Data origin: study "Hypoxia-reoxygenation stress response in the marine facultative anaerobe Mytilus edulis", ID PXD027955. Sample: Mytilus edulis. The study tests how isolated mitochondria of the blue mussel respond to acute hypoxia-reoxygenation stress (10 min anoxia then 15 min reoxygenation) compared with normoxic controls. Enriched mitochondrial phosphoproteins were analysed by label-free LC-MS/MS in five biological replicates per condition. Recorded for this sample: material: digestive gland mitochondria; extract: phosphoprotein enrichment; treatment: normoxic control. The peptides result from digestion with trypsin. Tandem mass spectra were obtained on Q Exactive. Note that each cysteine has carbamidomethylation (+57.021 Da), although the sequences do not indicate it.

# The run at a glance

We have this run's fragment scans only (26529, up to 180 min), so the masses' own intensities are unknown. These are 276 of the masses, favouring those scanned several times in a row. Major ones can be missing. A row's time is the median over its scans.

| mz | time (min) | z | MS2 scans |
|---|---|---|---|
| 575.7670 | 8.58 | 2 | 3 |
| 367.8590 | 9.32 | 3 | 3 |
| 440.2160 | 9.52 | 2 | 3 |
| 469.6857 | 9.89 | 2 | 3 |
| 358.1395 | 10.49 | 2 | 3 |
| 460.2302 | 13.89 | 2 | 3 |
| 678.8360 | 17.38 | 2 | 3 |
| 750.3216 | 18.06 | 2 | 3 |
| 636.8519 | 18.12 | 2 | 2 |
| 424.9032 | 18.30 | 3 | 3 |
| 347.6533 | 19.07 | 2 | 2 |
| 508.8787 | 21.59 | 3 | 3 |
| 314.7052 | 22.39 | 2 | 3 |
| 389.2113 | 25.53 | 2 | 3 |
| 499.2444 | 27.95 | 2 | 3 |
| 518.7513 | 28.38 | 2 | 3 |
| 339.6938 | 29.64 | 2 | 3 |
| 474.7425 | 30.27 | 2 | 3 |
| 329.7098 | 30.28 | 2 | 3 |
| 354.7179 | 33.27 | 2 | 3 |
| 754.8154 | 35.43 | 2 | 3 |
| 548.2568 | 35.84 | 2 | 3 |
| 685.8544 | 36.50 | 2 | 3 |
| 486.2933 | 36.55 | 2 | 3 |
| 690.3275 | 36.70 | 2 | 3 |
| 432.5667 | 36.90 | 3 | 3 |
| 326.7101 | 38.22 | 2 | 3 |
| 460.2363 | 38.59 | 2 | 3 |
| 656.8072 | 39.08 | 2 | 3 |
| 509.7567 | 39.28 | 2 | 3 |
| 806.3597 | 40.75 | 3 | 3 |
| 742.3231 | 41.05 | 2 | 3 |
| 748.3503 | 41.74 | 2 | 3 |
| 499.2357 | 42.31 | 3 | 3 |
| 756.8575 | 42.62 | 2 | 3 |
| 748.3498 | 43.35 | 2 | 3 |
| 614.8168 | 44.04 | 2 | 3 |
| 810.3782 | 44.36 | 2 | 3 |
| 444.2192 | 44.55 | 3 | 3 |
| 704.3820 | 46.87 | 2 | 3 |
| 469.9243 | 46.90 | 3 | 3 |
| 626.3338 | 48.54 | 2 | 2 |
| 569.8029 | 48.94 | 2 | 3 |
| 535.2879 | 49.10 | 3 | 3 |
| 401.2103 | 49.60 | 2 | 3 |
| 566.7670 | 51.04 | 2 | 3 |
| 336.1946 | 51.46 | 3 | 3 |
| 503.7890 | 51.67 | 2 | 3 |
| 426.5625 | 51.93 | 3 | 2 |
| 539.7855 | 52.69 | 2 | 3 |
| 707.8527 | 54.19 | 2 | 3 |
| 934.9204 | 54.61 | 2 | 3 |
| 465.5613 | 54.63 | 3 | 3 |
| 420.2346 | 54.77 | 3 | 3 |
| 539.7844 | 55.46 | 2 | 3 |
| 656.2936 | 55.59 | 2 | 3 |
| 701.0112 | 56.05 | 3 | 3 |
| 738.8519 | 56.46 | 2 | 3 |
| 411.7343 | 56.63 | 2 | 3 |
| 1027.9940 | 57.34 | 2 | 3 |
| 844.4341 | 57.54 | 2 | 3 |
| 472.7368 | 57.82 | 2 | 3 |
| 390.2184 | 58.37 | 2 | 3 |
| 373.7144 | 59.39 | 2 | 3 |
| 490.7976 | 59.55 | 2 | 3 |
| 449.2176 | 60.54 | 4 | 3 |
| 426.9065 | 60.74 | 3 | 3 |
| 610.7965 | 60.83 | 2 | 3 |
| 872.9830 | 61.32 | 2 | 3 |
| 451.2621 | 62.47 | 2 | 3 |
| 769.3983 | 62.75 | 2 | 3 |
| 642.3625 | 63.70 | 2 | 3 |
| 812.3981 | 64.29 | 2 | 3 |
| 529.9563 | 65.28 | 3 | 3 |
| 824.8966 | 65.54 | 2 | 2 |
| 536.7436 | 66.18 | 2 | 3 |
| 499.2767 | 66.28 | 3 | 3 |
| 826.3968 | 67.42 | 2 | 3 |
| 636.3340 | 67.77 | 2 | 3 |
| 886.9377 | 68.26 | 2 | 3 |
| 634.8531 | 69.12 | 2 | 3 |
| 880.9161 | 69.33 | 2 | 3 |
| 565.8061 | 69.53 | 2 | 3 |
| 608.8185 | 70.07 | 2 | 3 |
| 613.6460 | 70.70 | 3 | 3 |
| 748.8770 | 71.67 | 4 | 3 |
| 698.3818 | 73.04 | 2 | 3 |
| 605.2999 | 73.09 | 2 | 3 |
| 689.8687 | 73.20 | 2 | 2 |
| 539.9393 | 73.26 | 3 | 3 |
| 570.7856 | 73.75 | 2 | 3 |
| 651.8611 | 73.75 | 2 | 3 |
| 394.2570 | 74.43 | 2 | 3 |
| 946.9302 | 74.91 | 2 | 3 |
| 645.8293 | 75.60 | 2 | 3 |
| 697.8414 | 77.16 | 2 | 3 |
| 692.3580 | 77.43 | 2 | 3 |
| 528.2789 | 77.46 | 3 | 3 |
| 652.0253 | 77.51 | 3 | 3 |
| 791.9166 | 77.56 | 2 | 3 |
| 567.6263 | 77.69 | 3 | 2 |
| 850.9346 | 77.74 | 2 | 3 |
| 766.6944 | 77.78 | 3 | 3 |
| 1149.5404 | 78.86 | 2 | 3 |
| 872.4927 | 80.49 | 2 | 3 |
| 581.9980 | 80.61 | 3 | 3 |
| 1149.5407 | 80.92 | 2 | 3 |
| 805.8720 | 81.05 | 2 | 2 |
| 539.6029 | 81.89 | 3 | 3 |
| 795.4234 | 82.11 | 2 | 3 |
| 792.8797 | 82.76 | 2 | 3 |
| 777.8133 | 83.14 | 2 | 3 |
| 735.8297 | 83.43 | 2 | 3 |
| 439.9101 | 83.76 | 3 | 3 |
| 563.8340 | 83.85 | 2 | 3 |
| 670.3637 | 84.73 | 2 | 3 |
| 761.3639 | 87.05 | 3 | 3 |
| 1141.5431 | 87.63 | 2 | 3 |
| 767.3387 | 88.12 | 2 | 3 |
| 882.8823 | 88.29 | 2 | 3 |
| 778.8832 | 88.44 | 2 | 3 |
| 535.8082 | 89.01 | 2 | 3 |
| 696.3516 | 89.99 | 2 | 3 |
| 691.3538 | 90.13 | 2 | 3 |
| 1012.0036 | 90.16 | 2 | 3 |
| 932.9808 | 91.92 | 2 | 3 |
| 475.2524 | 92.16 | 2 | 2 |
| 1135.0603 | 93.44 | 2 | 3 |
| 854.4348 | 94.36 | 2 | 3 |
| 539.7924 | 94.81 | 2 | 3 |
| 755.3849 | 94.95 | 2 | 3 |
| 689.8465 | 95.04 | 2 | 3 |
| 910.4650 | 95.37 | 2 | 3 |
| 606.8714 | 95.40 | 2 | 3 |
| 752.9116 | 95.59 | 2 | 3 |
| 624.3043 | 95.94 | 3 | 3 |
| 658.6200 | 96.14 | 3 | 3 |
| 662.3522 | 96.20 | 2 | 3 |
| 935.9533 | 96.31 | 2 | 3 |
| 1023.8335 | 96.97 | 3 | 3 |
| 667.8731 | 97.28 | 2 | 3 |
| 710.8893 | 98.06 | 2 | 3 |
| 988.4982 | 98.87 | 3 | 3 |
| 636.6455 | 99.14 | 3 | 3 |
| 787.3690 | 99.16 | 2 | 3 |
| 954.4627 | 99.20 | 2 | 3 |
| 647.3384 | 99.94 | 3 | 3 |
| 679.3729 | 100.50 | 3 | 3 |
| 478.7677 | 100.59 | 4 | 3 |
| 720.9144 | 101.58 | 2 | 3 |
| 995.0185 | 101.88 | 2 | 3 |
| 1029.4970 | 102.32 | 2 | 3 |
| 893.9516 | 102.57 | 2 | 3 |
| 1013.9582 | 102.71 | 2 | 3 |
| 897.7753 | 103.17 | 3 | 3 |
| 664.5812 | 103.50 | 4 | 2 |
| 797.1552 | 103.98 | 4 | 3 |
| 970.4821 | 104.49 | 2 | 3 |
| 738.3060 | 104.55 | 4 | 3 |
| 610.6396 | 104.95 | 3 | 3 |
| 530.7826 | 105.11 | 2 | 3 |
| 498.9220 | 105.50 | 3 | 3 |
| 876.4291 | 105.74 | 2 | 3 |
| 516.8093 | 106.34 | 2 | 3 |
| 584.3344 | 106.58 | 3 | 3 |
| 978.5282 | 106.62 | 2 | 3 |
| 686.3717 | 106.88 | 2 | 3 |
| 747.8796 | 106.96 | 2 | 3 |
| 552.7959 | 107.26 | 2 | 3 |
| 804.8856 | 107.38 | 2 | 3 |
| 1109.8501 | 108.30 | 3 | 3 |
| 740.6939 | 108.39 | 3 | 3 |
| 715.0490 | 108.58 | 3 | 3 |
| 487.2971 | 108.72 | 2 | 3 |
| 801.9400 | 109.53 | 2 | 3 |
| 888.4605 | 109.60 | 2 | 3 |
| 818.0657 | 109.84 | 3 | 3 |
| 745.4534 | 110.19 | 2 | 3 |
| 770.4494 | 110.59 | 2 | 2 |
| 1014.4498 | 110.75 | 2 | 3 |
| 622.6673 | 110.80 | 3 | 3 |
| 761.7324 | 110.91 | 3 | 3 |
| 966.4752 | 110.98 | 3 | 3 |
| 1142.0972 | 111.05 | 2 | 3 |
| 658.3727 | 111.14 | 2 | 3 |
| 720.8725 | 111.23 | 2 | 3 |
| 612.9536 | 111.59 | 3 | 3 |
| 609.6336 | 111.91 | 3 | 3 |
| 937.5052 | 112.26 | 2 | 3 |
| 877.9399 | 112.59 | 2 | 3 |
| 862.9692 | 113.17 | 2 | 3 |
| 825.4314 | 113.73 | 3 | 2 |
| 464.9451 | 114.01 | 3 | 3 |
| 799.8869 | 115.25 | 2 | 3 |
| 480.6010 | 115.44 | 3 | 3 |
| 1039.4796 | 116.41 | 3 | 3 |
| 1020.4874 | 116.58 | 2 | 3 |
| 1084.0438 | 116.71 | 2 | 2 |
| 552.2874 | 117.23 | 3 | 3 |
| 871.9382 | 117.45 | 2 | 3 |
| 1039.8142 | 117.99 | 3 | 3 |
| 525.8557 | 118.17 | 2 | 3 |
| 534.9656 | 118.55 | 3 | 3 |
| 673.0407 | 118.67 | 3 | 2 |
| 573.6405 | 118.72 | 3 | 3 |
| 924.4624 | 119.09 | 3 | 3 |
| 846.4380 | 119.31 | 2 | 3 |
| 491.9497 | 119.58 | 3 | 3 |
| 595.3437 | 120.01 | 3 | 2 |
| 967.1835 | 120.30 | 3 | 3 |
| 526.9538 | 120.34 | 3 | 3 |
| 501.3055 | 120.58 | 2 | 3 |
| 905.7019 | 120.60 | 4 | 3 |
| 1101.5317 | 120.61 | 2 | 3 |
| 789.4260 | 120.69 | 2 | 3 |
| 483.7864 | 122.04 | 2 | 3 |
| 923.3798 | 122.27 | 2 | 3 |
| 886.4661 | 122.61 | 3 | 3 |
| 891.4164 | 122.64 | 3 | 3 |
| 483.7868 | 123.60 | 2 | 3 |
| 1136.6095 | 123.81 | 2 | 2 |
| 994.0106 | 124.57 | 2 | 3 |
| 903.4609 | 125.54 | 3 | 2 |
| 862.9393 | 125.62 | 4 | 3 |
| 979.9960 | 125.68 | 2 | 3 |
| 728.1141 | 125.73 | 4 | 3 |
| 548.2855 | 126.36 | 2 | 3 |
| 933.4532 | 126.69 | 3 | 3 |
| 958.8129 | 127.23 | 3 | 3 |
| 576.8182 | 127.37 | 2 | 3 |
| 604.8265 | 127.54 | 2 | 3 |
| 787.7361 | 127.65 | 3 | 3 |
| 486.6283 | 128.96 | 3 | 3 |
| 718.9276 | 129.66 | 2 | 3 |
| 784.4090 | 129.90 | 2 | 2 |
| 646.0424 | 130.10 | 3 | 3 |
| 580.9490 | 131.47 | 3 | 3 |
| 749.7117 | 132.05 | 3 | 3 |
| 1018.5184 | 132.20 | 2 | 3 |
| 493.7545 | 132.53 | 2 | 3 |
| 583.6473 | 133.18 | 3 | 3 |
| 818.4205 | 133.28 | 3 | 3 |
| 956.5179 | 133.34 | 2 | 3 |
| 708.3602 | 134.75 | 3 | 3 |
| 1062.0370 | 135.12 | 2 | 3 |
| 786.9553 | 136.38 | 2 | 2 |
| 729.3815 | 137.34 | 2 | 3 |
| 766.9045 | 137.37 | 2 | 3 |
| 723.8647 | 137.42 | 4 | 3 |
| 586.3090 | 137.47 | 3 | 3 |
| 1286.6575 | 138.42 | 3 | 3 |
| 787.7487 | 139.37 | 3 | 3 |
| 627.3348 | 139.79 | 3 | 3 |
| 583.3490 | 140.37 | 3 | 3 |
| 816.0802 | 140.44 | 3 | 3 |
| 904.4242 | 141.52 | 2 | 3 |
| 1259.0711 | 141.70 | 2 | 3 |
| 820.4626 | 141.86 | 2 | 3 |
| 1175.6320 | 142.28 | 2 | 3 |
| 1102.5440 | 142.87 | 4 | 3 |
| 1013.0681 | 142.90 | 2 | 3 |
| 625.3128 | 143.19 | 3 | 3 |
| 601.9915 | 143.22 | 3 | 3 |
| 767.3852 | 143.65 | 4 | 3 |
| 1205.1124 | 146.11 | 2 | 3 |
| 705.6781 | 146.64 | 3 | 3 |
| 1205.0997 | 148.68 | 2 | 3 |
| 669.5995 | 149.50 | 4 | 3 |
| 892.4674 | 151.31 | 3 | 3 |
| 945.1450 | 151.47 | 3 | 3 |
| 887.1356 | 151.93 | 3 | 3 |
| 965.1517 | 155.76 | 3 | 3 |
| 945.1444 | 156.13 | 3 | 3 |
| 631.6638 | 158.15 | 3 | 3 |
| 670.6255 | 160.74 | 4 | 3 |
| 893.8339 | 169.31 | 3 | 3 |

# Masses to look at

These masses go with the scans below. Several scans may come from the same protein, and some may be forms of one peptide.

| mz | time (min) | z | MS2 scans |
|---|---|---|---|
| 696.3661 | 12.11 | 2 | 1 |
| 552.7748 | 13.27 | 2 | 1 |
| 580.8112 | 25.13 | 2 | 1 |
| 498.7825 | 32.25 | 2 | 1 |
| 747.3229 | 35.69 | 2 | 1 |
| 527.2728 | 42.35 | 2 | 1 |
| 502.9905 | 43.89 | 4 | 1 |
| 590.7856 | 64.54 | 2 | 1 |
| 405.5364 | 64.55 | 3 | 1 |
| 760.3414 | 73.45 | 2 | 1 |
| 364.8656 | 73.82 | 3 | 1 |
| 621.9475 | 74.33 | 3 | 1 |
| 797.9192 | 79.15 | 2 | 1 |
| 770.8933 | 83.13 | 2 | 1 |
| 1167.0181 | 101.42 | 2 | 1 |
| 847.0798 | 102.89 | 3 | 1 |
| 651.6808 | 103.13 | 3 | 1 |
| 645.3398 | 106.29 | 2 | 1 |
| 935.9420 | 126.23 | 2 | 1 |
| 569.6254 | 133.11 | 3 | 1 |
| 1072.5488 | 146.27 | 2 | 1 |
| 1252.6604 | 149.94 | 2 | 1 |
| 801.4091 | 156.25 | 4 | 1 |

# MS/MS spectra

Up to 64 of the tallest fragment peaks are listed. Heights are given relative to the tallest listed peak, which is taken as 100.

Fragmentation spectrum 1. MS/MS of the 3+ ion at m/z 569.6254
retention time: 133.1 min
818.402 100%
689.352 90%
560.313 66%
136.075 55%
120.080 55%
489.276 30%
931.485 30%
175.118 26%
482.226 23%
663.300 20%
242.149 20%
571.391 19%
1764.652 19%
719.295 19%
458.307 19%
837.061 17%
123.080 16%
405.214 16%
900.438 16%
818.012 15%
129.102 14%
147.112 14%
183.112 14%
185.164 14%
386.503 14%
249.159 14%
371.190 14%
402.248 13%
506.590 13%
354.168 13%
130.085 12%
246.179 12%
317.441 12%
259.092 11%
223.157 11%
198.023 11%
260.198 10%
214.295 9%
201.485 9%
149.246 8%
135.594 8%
Fragment assignments:
mz,ion
175.118,y1 +R
402.248,y3 +NL
489.276,y4 +S
560.313,y5 +A
689.352,y6 +E
818.402,y7 +E
931.485,y8 +I
259.092,b2 +EE
663.300,b5 +LQY
354.168,b3-H2O
482.226,b4-H2O
242.149,int LQ
371.190,int ELQ
405.214,int LQY
136.075,immonium Y
Peptide call: EELQYIIEEASNLR [secure, 99%]
Protein: MYOF (MEDL_10205, A0A8S3QE80)

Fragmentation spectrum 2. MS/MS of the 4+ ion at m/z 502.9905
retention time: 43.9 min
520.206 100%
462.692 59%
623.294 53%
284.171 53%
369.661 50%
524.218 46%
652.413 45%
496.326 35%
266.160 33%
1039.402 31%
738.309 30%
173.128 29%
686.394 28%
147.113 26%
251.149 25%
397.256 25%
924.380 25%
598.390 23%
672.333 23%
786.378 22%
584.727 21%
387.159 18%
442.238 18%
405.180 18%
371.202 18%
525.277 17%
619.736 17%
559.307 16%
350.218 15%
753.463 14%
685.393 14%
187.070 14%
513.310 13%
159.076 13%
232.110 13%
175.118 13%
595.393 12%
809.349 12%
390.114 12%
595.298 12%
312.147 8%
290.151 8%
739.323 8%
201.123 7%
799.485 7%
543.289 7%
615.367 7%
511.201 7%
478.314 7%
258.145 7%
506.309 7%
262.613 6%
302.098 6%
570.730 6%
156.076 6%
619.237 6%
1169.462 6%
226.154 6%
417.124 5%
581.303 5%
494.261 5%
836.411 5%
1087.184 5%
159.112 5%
Fragment assignments:
mz,ion
147.113,y1 +K
284.171,y2 +H
397.256,y3 +L
496.326,y4 +V
595.393,y5 +V
652.413,y6 +G
753.463,y7 +T
387.159,b3 +DDR
524.218,b4 +H
262.613,b4++
623.294,b5 +V
312.147,b5++
738.309,b6 +D
369.661,b6++
809.349,b7 +A
405.180,b7++
924.380,b8 +D
462.692,b8++
1039.402,b9 +D
520.206,b9++
584.727,b10++ +E
266.160,y2-H2O
478.314,y4-H2O
511.201,b9-H2O++
619.237,b11-H2O++
619.736,b11-NH3++
159.076,int TG
187.070,int DA
251.149,int LH
258.145,int TGV
302.098,int DAD
350.218,int VLH
417.124,int DADD
Peptide call: DDRHVDADDESTGVVLHK at M+1 [secure, 99%]
Protein: TIM44 (MEDL_51466, A0A8S3U6B7)

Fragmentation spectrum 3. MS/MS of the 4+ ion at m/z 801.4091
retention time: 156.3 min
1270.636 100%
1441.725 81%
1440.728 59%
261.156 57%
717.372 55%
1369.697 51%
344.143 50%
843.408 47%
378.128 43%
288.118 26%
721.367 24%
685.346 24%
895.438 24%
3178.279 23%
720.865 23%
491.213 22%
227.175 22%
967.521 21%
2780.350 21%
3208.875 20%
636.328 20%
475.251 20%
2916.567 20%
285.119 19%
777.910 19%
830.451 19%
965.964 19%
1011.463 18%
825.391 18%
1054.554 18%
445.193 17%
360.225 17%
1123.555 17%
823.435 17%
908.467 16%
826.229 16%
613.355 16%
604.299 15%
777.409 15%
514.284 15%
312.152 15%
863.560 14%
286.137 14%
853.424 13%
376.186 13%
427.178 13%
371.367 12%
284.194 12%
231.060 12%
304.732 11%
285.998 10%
Fragment assignments:
mz,ion
261.156,y2 +NK
360.225,y3 +V
475.251,y4 +D
604.299,y5 +E
717.372,y6 +L
830.451,y7 +I
967.521,y8 +H
1054.554,y9 +S
1270.636,y11 +SE
1369.697,y12 +V
685.346,y12++
1440.728,y13 +A
720.865,y13++
777.409,y14++ +L
908.467,y16++ +DF
965.964,y17++ +D
1123.555,y20++ +TTI
227.175,b2 +LL
514.284,b5 +TDA
613.355,b6 +V
843.408,b8 +DD
825.391,b8-H2O
231.060,int DD
286.137,int DAV
288.118,int TDA
344.143,int DDI
376.186,int DFL
378.128,int DDF
445.193,int DDIT
491.213,int IDDF
721.367,y13++ M+1
777.910,y14++ M+1
1441.725,y13 M+1
Peptide call: LLTDAVDDITTIDDFLAVSESHILEDVNK at M+1 [secure, 99%]
Protein: CTNNA (MEDL_25726, A0A8S3RZT4)

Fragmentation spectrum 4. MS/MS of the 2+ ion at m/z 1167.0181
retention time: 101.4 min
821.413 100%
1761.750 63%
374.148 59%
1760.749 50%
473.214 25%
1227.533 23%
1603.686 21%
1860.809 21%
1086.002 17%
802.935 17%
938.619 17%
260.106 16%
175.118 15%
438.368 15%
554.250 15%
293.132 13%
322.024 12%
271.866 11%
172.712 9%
Fragment assignments:
mz,ion
175.118,y1 +R
554.250,y4 +YTD
821.413,y7 +PGL
1760.749,y15
260.106,b2 +VC
374.148,b3 +N
473.214,b4 +V
1761.750,b16-NH3
Peptide call: VCNVVSAEMDNYEPGLYTDR at M+1 [probable, 90%]
Protein: CTNNA (MEDL_25726, A0A8S3RZT4)

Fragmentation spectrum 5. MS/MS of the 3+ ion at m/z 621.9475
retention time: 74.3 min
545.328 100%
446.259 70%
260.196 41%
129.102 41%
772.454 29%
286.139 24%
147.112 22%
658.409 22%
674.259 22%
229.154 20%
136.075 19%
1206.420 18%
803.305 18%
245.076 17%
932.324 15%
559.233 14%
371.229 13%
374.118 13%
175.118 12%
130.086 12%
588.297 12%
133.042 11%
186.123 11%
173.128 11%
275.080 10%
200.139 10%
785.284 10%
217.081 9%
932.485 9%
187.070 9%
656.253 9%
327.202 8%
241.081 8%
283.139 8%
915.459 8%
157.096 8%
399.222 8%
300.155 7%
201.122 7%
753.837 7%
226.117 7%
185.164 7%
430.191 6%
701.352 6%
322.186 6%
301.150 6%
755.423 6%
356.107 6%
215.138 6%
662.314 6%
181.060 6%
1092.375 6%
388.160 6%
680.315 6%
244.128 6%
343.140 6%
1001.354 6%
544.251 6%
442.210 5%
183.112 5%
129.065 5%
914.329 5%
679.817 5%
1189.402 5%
Fragment assignments:
mz,ion
147.112,y1 +K
260.196,y2 +L
446.259,y4 +GE
545.328,y5 +V
658.409,y6 +I
772.454,y7 +N
932.485,y8 +C
186.123,b2 +GK
301.150,b3 +D
430.191,b4 +E
559.233,b5 +E
674.259,b6 +D
803.305,b7 +E
1092.375,b9 +EC
1206.420,b10 +N
129.102,y1-H2O
130.086,y1-NH3
371.229,y3-H2O
755.423,y7-NH3
915.459,y8-NH3
283.139,b3-H2O
656.253,b6-H2O
914.329,b8-H2O
157.096,int VG
187.070,int GE
217.081,int DE-CO
244.128,int KD
245.076,int DE
275.080,int CN
286.139,int VGE
300.155,int GEL
327.202,int NIV
356.107,int DEE-H2O
374.118,int DEE
388.160,int CNI
399.222,int IVGE
133.042,immonium C(cam)
Peptide call: GKDEEDEECNIVGELK [secure, 99%]
Protein: MYOF (MEDL_10205, A0A8S3QE80)

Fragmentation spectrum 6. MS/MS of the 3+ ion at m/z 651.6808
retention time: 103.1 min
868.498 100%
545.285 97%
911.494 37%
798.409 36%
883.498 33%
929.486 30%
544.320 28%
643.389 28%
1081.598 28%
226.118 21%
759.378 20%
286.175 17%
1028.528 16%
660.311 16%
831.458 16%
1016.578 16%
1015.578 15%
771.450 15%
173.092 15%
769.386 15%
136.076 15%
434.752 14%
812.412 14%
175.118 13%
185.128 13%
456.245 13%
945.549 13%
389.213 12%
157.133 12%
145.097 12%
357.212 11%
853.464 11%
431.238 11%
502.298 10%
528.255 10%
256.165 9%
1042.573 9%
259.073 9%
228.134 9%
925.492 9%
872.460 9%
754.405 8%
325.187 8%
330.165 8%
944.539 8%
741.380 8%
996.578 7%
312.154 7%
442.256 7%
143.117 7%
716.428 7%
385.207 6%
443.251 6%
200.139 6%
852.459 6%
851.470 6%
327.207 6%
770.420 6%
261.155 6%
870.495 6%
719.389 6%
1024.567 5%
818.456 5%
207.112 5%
Fragment assignments:
mz,ion
175.118,y1 +R
431.238,y4 +NAA
544.320,y5 +I
643.389,y6 +V
771.450,y7 +Q
868.498,y8 +P
434.752,y8++
1028.528,y9 +C
185.128,b2 +LA
256.165,b3 +A
456.245,b5 +AE
812.412,b8 +LEN
925.492,b9 +L
851.470,y8-NH3
157.133,a2
325.187,int PQV
385.207,int AAEL
Peptide call: LAAAELENLCPQVINAAR [secure, 99%]
Protein: CTNNA (MEDL_25726, A0A8S3RZT4)

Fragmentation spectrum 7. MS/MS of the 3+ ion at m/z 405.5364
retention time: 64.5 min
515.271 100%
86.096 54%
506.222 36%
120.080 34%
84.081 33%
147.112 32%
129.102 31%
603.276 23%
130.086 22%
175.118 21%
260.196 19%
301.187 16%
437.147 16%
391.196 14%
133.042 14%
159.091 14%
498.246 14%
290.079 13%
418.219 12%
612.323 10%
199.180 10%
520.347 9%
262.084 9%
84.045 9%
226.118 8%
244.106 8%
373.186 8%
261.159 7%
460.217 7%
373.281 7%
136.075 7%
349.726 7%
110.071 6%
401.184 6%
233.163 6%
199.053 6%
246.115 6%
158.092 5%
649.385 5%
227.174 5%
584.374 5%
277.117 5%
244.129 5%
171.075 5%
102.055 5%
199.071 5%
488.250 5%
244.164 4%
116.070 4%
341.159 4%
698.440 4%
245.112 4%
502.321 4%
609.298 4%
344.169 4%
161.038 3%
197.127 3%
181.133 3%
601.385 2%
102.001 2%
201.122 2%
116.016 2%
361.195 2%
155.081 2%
Fragment assignments:
mz,ion
175.118,y1 +R
361.195,y2 +W
418.219,y3 +G
515.271,y4 +P
612.323,y5 +P
244.129,b2 +DK
391.196,b3 +F
506.222,b4 +D
603.276,b5 +P
158.092,y1-NH3
344.169,y2-NH3
498.246,y4-NH3
226.118,b2-H2O
373.186,b3-H2O
155.081,int PG
244.106,int GW
341.159,int PGW
488.250,int KFDP
84.081,immonium K-NH3
120.080,immonium F
159.091,immonium W
Peptide call: DKFDPPPGWR [secure, 99%]
Protein: MYOF (MEDL_10205, A0A8S3QE80)

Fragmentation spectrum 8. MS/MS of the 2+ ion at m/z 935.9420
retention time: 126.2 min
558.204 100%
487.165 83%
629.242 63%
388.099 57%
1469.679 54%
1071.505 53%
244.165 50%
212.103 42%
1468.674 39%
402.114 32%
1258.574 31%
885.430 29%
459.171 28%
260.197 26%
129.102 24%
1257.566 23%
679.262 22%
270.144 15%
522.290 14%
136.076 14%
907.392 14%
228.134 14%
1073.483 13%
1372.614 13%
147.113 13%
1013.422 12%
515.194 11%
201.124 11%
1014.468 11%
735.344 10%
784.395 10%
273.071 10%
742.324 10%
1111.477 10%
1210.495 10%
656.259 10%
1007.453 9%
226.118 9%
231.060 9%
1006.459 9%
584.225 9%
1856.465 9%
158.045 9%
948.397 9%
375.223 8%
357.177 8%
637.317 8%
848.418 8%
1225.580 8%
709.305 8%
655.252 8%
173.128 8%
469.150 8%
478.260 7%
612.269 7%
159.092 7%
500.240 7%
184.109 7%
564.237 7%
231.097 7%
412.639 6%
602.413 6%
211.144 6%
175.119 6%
Fragment assignments:
mz,ion
147.113,y1 +K
260.197,y2 +L
375.223,y3 +D
522.290,y4 +F
637.317,y5 +D
784.395,y6 +F
885.430,y7 +T
1014.468,y8 +E
1071.505,y9 +G
1257.566,y10 +W
1468.674,y12 +PN
848.418,y14++ +LN
129.102,y1-H2O
270.144,b3-H2O
159.092,immonium W
1258.574,y10 M+1
1469.679,y12 M+1
Peptide call: SSLNPNWGETFDFDLK at M+1 [probable, 85%] or SSLNPN[Deamidated]WGETFDFDLK [outside chance, 10%]
Protein: a variant or close relative of MYOF (MEDL_10205, A0A8S3QE80)

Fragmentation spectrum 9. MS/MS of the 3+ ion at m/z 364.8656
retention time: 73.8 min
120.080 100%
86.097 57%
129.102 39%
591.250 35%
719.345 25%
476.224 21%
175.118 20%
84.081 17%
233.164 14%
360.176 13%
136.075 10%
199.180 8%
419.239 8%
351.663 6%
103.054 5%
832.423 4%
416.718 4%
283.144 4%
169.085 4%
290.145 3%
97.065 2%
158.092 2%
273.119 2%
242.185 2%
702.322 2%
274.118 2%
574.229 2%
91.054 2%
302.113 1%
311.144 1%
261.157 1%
Fragment assignments:
mz,ion
175.118,y1 +R
290.145,y2 +D
476.224,y3 +W
591.250,y4 +D
719.345,y5 +K
360.176,y5++
832.423,y6 +I
416.718,y6++
261.157,b2 +FI
158.092,y1-NH3
273.119,y2-NH3
574.229,y4-NH3
702.322,y5-NH3
351.663,y5-NH3++
233.164,a2
242.185,int IK
274.118,int DW-CO
302.113,int DW
84.081,immonium K-NH3
86.097,immonium L/I
120.080,immonium F
Peptide call: FIIKDWDR [secure, 99%]
Protein: MYOF (MEDL_10205, A0A8S3QE80)

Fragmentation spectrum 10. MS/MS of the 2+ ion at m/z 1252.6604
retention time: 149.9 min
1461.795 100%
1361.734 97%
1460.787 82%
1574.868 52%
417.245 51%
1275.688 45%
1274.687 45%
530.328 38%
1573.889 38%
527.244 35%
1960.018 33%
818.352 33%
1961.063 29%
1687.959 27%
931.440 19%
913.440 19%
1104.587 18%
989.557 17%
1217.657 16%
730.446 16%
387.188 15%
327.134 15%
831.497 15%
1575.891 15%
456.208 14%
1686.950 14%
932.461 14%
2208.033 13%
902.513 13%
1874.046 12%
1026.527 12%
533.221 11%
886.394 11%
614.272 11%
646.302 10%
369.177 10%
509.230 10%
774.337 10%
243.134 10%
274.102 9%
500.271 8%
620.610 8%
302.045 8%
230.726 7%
Fragment assignments:
mz,ion
417.245,y4
530.328,y5 +I
730.446,y7 +SL
831.497,y8 +T
902.513,y9 +A
989.557,y10 +S
1104.587,y11 +D
1217.657,y12 +L
1274.687,y13 +G
1361.734,y14 +S
1460.787,y15 +V
1573.889,y16 +I
1686.950,y17 +L
387.188,b4
818.352,b9
931.440,b10 +L
369.177,b4-H2O
456.208,b5-H2O
527.244,b6-H2O
614.272,b7-H2O
913.440,b10-H2O
1026.527,b11-H2O
243.134,int EL
274.102,int SGE
1275.688,y13 M+1
1461.795,y15 M+1
1687.959,y17 M+1
Peptide call: ADVTSASGELIVSGLDSATSLIQAAK [secure, 99%]
Protein: CTNNA (MEDL_25726, A0A8S3RZT4)

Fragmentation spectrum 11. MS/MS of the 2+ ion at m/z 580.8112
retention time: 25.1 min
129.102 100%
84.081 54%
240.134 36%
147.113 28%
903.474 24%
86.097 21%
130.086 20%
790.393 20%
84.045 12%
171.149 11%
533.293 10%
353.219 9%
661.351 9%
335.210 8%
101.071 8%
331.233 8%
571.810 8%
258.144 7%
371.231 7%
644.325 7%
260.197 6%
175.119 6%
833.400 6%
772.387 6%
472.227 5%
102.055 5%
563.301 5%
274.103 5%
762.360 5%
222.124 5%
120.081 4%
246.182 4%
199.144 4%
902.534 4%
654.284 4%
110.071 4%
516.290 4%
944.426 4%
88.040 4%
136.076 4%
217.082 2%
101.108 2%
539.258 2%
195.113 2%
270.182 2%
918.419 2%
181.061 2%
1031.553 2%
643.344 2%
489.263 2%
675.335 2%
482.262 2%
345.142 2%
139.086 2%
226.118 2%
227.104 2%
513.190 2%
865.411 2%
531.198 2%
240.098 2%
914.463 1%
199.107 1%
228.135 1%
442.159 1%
Fragment assignments:
mz,ion
147.113,y1 +K
260.197,y2 +L
331.233,y3 +A
533.293,y5 +SD
661.351,y6 +Q
790.393,y7 +E
903.474,y8 +L
516.290,y9++ +K
258.144,b2 +EK
371.231,b3 +L
129.102,y1-H2O
130.086,y1-NH3
643.344,y6-H2O
644.325,y6-NH3
772.387,y7-H2O
240.134,b2-H2O
353.219,b3-H2O
482.262,b4-H2O
102.055,a1
571.810,precursor-H2O++
274.103,int SDA
345.142,int EQS
84.045,immonium E-H2O
84.081,immonium K-NH3
86.097,immonium L/I
88.040,immonium D
101.071,immonium Q
101.108,immonium K
Peptide call: EKLEQSDALK [secure, 99%]
Protein: TIM44 (MEDL_51466, A0A8S3U6B7)
Probable co-eluting peptide: VVQASGEAEAAK (2+), giving b2 199.144, y5 489.263, y7 675.335, y8 762.360, y9 833.400

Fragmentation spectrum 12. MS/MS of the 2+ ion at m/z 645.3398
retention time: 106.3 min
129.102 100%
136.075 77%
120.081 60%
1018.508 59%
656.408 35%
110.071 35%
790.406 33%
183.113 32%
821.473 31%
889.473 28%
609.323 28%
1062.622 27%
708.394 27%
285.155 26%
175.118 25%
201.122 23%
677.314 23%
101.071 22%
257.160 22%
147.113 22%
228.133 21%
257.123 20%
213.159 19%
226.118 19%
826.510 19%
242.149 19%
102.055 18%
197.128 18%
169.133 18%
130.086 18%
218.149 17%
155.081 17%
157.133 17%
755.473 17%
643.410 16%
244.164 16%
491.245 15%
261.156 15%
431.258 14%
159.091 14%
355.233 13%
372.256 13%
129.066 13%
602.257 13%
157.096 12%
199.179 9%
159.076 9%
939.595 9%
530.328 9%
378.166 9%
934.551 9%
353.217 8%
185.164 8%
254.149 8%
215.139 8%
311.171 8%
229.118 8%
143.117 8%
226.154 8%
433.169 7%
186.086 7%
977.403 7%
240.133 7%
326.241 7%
Fragment assignments:
mz,ion
175.118,y1 +R
677.314,y5
790.406,y6 +L
889.473,y7 +V
1018.508,y8 +E
159.076,b2 +TG
257.160,y2-NH3
254.149,b3-H2O
244.164,a3
102.055,immonium E
159.091,immonium W
Peptide call: TGIEVLCWGVR [secure, 99%]
Protein: MYOF (MEDL_10205, A0A8S3QE80)

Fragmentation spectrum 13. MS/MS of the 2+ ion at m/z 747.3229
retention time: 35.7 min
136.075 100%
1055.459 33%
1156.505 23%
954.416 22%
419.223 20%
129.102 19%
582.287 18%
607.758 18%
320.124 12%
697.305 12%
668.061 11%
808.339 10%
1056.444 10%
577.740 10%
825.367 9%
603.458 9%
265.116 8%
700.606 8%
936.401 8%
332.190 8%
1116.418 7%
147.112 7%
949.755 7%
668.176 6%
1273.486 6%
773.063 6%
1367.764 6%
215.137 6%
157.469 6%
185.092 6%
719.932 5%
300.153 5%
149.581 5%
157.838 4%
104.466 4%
Fragment assignments:
mz,ion
147.112,y1 +K
332.190,y3 +GQ
419.223,y4 +S
582.287,y5 +Y
697.305,y6 +D
825.367,y7 +Q
954.416,y8 +E
1055.459,y9 +T
1156.505,y10 +T
129.102,y1-H2O
808.339,y7-NH3
936.401,y8-H2O
320.124,b3-H2O
265.116,int YT
136.075,immonium Y
Peptide call: SSYTTEQDYSGQK [secure, 99%]
Protein: CTNNA (MEDL_25726, A0A8S3RZT4)

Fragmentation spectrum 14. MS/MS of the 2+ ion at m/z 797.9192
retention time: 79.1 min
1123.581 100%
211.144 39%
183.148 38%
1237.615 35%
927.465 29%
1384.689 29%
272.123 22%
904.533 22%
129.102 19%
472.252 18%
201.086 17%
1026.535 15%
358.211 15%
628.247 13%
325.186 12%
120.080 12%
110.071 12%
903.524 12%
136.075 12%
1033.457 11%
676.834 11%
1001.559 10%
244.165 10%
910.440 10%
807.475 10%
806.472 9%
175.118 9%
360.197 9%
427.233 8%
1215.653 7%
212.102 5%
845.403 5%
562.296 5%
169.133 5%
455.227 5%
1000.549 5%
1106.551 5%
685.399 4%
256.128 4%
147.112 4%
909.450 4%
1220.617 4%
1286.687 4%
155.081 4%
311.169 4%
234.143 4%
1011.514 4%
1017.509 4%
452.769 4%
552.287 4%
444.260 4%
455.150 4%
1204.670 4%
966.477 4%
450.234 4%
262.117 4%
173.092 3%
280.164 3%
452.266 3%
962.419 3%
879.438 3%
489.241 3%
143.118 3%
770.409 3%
Fragment assignments:
mz,ion
175.118,y1 +R
360.197,y3 +QG
489.241,y4 +E
927.465,y8
1026.535,y9 +V
1123.581,y10 +P
562.296,y10++
1237.615,y11 +N
1384.689,y12 +F
211.144,b2 +PL
358.211,b3 +F
472.252,b4 +N
909.450,y8-H2O
910.440,y8-NH3
1106.551,y10-NH3
455.227,b4-NH3
552.287,b5-NH3
183.148,a2
444.260,a4
212.102,int NP
262.117,int FN
311.169,int NPV
325.186,int PVQ
120.080,immonium F
Peptide call: PLFNPVQPNVEQGR [secure, 99%]
Protein: MYOF (MEDL_10205, A0A8S3QE80)

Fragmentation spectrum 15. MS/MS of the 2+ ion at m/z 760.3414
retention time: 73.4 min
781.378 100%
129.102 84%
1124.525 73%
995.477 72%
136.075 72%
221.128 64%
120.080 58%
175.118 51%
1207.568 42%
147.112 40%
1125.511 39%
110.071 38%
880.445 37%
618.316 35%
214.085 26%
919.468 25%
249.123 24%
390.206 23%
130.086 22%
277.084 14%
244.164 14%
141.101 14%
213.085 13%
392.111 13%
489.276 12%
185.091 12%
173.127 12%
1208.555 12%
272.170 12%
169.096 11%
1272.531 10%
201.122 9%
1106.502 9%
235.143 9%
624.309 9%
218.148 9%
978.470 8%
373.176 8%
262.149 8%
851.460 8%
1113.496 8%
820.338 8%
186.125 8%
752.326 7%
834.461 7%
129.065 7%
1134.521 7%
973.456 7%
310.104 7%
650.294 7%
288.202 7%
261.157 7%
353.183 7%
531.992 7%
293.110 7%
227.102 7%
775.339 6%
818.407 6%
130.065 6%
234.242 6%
Fragment assignments:
mz,ion
175.118,y1 +R
262.149,y2 +S
390.206,y3 +Q
489.276,y4 +V
618.316,y5 +E
781.378,y6 +Y
880.445,y7 +V
995.477,y8 +D
1124.525,y9 +E
249.123,b2 +TF
373.176,y3-NH3
1106.502,y9-H2O
221.128,a2
277.084,int M[Oxidation]E
293.110,int YE
392.111,int M[Oxidation]ED
120.080,immonium F
136.075,immonium Y
Peptide call: TFM[Oxidation]EDVYEVQSR [secure, 99%]
Protein: MYOF (MEDL_10205, A0A8S3QE80)

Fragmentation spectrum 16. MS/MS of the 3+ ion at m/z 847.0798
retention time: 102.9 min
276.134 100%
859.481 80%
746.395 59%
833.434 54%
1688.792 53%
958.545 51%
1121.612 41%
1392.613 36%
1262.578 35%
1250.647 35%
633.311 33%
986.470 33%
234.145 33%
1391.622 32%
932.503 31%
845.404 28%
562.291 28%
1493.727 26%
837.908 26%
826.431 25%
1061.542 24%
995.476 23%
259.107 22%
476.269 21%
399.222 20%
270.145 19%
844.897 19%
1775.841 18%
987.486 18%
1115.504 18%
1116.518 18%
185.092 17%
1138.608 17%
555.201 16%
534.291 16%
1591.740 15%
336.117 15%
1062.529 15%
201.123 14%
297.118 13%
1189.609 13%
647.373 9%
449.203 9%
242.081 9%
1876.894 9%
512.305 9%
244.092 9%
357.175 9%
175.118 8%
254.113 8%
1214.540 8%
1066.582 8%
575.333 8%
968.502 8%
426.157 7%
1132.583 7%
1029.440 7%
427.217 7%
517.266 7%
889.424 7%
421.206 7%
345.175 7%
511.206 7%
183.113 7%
Fragment assignments:
mz,ion
234.145,y2 +SK
476.269,y4 +LE
575.333,y5 +V
826.431,y8 +GGH
986.470,y9 +C
1115.504,y10 +E
1262.578,y11 +F
1391.622,y12 +E
1591.740,y14 +SI
1688.792,y15 +P
844.897,y15++
1775.841,y16 +S
1876.894,y17 +T
276.134,b2 +FQ
345.175,y3-H2O
259.107,b2-NH3
427.217,int PSIE
845.404,y15++ M+1
1392.613,y12 M+1
Peptide call: FQLSSVTSPSIEFECGGHVLESK at M+1 [secure, 99%]
Protein: MYOF (MEDL_10205, A0A8S3QE80)

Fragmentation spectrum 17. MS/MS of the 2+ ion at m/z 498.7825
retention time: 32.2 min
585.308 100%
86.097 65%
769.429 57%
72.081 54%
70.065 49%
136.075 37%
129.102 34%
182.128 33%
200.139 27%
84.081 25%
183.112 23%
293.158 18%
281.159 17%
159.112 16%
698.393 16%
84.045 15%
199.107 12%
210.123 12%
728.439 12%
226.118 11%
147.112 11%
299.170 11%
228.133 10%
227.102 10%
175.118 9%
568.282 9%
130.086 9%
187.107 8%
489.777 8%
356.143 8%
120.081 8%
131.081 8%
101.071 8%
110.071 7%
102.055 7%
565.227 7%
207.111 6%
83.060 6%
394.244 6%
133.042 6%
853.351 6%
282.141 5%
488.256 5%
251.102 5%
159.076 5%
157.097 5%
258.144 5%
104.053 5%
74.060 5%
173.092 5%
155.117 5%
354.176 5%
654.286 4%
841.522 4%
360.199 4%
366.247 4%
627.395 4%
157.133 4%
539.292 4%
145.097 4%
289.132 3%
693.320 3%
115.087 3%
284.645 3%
Fragment assignments:
mz,ion
175.118,y1 +R
360.199,y3 +QG
488.256,y4 +Q
585.308,y5 +P
293.158,y5++
698.393,y6 +L
769.429,y7 +A
228.133,b2 +QV
299.170,b3 +A
568.282,y5-NH3
284.645,y5-NH3++
210.123,b2-H2O
281.159,b3-H2O
282.141,b3-NH3
394.244,b4-H2O
101.071,a1
200.139,a2
489.777,precursor-H2O++
226.118,int PQ
354.176,int PQQ
70.065,immonium P
72.081,immonium V
84.045,immonium Q-NH3
86.097,immonium L/I
Peptide call: QVALPQQGR [secure, 99%]
Protein: MYOF (MEDL_10205, A0A8S3QE80)

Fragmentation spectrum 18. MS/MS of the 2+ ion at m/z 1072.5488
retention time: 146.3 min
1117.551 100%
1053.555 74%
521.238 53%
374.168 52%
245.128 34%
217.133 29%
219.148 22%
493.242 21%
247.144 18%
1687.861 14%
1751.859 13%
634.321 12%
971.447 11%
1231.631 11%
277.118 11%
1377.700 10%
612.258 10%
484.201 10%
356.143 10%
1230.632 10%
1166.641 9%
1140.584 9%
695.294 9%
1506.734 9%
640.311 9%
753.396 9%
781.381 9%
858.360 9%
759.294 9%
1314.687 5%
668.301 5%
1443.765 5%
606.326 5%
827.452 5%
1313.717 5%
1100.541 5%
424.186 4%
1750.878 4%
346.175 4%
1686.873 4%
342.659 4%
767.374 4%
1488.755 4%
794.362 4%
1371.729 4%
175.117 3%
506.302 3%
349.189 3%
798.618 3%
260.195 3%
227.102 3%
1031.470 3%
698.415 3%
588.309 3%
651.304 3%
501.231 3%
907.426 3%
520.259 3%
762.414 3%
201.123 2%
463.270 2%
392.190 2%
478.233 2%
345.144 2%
Fragment assignments:
mz,ion
260.195,y2 +IK
506.302,y4 +M[Oxidation]V
762.414,y6 +QQ
1117.551,y9 +PEE
1230.632,y10 +I
1377.700,y11 +F
1506.734,y12 +E
1750.878,y14 +PF
247.144,b2 +FV
767.374,b6
698.415,y6-CH4SO
1053.555,y9-CH4SO
1166.641,y10-CH4SO
1686.873,y14-CH4SO
219.148,a2
356.143,int PEE
374.168,int PFE
424.186,int FEF
484.201,int PEEQ
521.238,int FPFE
612.258,int PEEQQ
634.321,int PFEFI
759.294,int PEEQQM[Oxidation]
1231.631,y10 M+1
Peptide call: FVFPFEFIPEEQQM[Oxidation]VIK [probable, 90%]
Protein: MYOF (MEDL_10205, A0A8S3QE80)

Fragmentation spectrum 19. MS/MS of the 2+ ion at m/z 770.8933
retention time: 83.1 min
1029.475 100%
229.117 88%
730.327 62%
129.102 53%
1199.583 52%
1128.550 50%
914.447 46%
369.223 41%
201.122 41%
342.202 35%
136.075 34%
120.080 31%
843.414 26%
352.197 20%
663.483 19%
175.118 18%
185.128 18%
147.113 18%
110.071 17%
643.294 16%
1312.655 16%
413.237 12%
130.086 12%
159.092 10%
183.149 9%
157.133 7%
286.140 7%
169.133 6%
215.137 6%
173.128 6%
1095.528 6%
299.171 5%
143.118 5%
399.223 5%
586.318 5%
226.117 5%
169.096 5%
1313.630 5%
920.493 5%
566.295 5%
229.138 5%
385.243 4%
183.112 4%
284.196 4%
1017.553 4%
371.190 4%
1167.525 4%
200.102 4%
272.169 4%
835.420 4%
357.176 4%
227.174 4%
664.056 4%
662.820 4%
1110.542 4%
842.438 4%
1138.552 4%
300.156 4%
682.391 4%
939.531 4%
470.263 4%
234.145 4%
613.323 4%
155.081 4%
Fragment assignments:
mz,ion
175.118,y1 +R
272.169,y2 +P
369.223,y3 +P
643.294,y5 +CN
730.327,y6 +S
843.414,y7 +L
914.447,y8 +A
1029.475,y9 +D
1128.550,y10 +V
1199.583,y11 +A
1312.655,y12 +I
229.117,b2 +VE
342.202,b3 +I
413.237,b4 +A
352.197,y3-NH3
1110.542,y10-H2O
201.122,a2
385.243,a4
157.133,int IA-CO
185.128,int IA
284.196,int IAV
286.140,int AVD
300.156,int DAL
357.176,int AVDA
399.223,int IAVD
Peptide call: VEIAVDALSCNPPR [secure, 99%]
Protein: CTNNA (MEDL_25726, A0A8S3RZT4)

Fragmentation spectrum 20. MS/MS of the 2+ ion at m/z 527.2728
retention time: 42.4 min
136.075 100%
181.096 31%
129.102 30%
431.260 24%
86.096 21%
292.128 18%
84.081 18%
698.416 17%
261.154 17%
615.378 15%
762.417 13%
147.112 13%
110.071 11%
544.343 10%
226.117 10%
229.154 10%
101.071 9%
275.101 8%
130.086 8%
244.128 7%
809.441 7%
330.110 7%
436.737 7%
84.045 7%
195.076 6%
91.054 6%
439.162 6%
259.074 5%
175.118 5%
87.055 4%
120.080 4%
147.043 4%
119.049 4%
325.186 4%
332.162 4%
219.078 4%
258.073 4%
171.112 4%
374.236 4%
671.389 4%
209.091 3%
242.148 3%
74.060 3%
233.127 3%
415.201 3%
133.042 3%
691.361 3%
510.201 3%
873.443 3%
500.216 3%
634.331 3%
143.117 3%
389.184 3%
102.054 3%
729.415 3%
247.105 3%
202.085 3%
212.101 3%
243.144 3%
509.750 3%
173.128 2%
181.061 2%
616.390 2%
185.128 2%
Fragment assignments:
mz,ion
147.112,y1 +K
261.154,y2 +N
374.236,y3 +L
431.260,y4 +G
544.343,y5 +I
615.378,y6 +A
762.417,y7 +M[Oxidation]
292.128,b2 +YQ
439.162,b3 +M[Oxidation]
510.201,b4 +A
129.102,y1-H2O
130.086,y1-NH3
243.144,y2-H2O
244.128,y2-NH3
698.416,y7-CH4SO
873.443,y8-NH3
275.101,b2-NH3
143.117,int IG-CO
171.112,int IG
185.128,int AI
219.078,int M[Oxidation]A
242.148,int AIG
332.162,int M[Oxidation]AI
389.184,int M[Oxidation]AIG
84.045,immonium Q-NH3
84.081,immonium K-NH3
86.096,immonium L/I
87.055,immonium N
101.071,immonium Q
136.075,immonium Y
Peptide call: YQM[Oxidation]AIGLNK [secure, 99%]
Protein: Large ribosomal subunit protein eL36 (MEDL_18049, A0A8S3R313)

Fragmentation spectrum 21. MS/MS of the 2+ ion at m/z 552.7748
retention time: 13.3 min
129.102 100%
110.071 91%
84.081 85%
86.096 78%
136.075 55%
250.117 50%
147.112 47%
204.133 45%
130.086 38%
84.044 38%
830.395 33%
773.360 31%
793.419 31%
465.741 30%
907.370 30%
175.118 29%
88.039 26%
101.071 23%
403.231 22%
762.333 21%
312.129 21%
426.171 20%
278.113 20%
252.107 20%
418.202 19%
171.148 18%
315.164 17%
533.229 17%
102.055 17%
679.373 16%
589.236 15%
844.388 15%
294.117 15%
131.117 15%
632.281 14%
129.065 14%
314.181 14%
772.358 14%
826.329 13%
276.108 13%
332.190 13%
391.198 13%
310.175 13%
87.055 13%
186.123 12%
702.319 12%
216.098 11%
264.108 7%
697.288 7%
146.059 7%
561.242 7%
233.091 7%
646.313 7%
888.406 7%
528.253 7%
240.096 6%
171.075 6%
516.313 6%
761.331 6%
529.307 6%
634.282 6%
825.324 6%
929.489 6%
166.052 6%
Fragment assignments:
mz,ion
147.112,y1 +K
204.133,y2 +G
332.190,y3 +Q
403.231,y4 +A
516.313,y5 +L
679.373,y6 +Y
793.419,y7 +N
465.741,y8++ +H
312.129,b3 +SSH
426.171,b4 +N
589.236,b5 +Y
702.319,b6 +L
773.360,b7 +A
129.102,y1-H2O
130.086,y1-NH3
186.123,y2-H2O
314.181,y3-H2O
315.164,y3-NH3
294.117,b3-H2O
561.242,a5
250.117,int NY-CO
252.107,int HN
278.113,int NY
391.198,int NYL
528.253,int HNYL
84.044,immonium Q-NH3
84.081,immonium K-NH3
86.096,immonium L/I
87.055,immonium N
101.071,immonium Q
110.071,immonium H
136.075,immonium Y
Peptide call: SSHNYLAQGK [secure, 99%]
Protein: PIGS (MEDL_46755, A0A8S3TZB0)

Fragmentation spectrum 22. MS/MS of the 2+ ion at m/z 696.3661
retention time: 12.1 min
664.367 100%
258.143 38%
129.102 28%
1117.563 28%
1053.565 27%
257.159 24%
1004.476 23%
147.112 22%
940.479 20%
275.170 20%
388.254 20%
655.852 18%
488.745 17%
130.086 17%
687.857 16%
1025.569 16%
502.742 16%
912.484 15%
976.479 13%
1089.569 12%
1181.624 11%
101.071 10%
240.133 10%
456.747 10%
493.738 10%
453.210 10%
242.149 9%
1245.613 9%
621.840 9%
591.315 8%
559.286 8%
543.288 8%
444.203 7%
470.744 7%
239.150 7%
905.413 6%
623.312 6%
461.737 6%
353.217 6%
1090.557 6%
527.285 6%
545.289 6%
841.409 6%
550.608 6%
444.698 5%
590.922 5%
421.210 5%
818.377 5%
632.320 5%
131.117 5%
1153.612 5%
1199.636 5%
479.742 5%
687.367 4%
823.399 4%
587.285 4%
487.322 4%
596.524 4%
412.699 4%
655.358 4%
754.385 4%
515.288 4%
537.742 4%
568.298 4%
Fragment assignments:
mz,ion
147.112,y1 +K
275.170,y2 +Q
388.254,y3 +L
487.322,y4 +V
632.320,y10++
543.288,b4
818.377,b6 +M[Oxidation]Q
905.413,b7 +S
453.210,b7++
1004.476,b8 +V
502.742,b8++
1117.563,b9 +L
559.286,b9++
1245.613,b10 +Q
623.312,b10++
129.102,y1-H2O
130.086,y1-NH3
257.159,y2-H2O
258.143,y2-NH3
1199.636,y10-CH4SO
754.385,b6-CH4SO
841.409,b7-CH4SO
444.203,b7-H2O++
444.698,b7-NH3++
940.479,b8-CH4SO
493.738,b8-H2O++
1053.565,b9-CH4SO
1181.624,b10-CH4SO
515.288,a4
976.479,a8
1089.569,a9
664.367,precursor-CH4SO++
687.367,precursor-H2O++
687.857,precursor-NH3++
101.071,immonium Q
Peptide call: KREEM[Oxidation]QSVLQK [secure, 99%]
Protein: Large ribosomal subunit protein eL36 (MEDL_18049, A0A8S3R313)

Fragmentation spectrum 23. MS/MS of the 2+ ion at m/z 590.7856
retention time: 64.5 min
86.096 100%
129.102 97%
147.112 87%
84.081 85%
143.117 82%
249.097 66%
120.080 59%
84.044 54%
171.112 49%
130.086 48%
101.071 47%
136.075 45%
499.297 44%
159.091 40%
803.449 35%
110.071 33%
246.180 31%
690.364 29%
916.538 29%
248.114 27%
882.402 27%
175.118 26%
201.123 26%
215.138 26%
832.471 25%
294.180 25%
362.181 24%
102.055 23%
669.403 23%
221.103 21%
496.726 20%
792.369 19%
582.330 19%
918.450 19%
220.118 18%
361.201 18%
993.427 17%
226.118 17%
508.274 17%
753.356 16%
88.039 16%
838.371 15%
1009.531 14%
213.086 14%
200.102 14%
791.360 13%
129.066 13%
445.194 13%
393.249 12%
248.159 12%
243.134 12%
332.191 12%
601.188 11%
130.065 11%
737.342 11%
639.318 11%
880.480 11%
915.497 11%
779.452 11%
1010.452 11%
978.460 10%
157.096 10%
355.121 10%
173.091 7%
Fragment assignments:
mz,ion
147.112,y1 +K
294.180,y2 +F
393.249,y3 +V
508.274,y4 +D
639.318,y5 +M
753.356,y6 +N
882.402,y7 +E
1010.452,y8 +Q
171.112,b2 +VA
129.102,y1-H2O
130.086,y1-NH3
993.427,y8-NH3
496.726,y8-H2O++
143.117,a2
84.044,immonium E-H2O
84.081,immonium K-NH3
88.039,immonium D
101.071,immonium Q
102.055,immonium E
120.080,immonium F
Peptide call: VAQENMDVFK [secure, 99%]
Protein: CTNNA (MEDL_25726, A0A8S3RZT4)

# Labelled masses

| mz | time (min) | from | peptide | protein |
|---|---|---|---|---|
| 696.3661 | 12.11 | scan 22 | KREEM[Oxidation]QSVLQK | Large ribosomal subunit protein eL36 (A0A8S3R313) |
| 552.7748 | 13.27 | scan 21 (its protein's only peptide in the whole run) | SSHNYLAQGK | PIGS (A0A8S3TZB0) (rests on one peptide) |
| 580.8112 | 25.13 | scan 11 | EKLEQSDALK | TIM44 (A0A8S3U6B7) |
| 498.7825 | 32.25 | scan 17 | QVALPQQGR | MYOF (A0A8S3QE80) |
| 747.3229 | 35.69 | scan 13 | SSYTTEQDYSGQK | CTNNA (A0A8S3RZT4) |
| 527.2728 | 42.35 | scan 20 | YQM[Oxidation]AIGLNK | Large ribosomal subunit protein eL36 (A0A8S3R313) |
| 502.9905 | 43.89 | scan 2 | DDRHVDADDESTGVVLHK at M+1 | TIM44 (A0A8S3U6B7) |
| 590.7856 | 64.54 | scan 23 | VAQENMDVFK | CTNNA (A0A8S3RZT4) |
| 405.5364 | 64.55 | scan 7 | DKFDPPPGWR | MYOF (A0A8S3QE80) |
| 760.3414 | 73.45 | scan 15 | TFM[Oxidation]EDVYEVQSR | MYOF (A0A8S3QE80) |
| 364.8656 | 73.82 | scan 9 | FIIKDWDR | MYOF (A0A8S3QE80) |
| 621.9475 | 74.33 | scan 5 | GKDEEDEECNIVGELK | MYOF (A0A8S3QE80) |
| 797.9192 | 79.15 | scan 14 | PLFNPVQPNVEQGR | MYOF (A0A8S3QE80) |
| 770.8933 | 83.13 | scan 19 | VEIAVDALSCNPPR | CTNNA (A0A8S3RZT4) |
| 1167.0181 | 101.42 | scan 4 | VCNVVSAEMDNYEPGLYTDR at M+1 | CTNNA (A0A8S3RZT4) |
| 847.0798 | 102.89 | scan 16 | FQLSSVTSPSIEFECGGHVLESK at M+1 | MYOF (A0A8S3QE80) |
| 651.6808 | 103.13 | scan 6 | LAAAELENLCPQVINAAR | CTNNA (A0A8S3RZT4) |
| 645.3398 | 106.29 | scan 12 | TGIEVLCWGVR | MYOF (A0A8S3QE80) |
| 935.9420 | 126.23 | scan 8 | SSLNPNWGETFDFDLK at M+1 | a variant or close relative of MYOF (A0A8S3QE80) |
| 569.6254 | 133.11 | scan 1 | EELQYIIEEASNLR | MYOF (A0A8S3QE80) |
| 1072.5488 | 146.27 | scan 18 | FVFPFEFIPEEQQM[Oxidation]VIK | MYOF (A0A8S3QE80) |
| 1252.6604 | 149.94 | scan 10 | ADVTSASGELIVSGLDSATSLIQAAK | CTNNA (A0A8S3RZT4) |
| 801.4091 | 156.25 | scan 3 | LLTDAVDDITTIDDFLAVSESHILEDVNK at M+1 | CTNNA (A0A8S3RZT4) |

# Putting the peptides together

- Scans 1, 5, 7, 8, 9, 12, 14, 15, 16, 17 and 18: 11 peptides of MYOF (MEDL_10205, A0A8S3QE80) or of its close relatives.
- Scans 2 and 11: 2 peptides of TIM44 (MEDL_51466, A0A8S3U6B7). These scans cover residues 106-115 and 259-276 of its 389 residues.
- Scans 3, 4, 6, 10, 13, 19 and 23: 7 peptides of CTNNA (MEDL_25726, A0A8S3RZT4). These scans cover residues 363-380, 390-399, 408-436, 463-482, 502-515, 568-580 and 711-736 of its 817 residues.
- Scans 20 and 22: 2 peptides of Large ribosomal subunit protein eL36 (MEDL_18049, A0A8S3R313). These scans cover residues 49-57 and 133-143 of its 151 residues.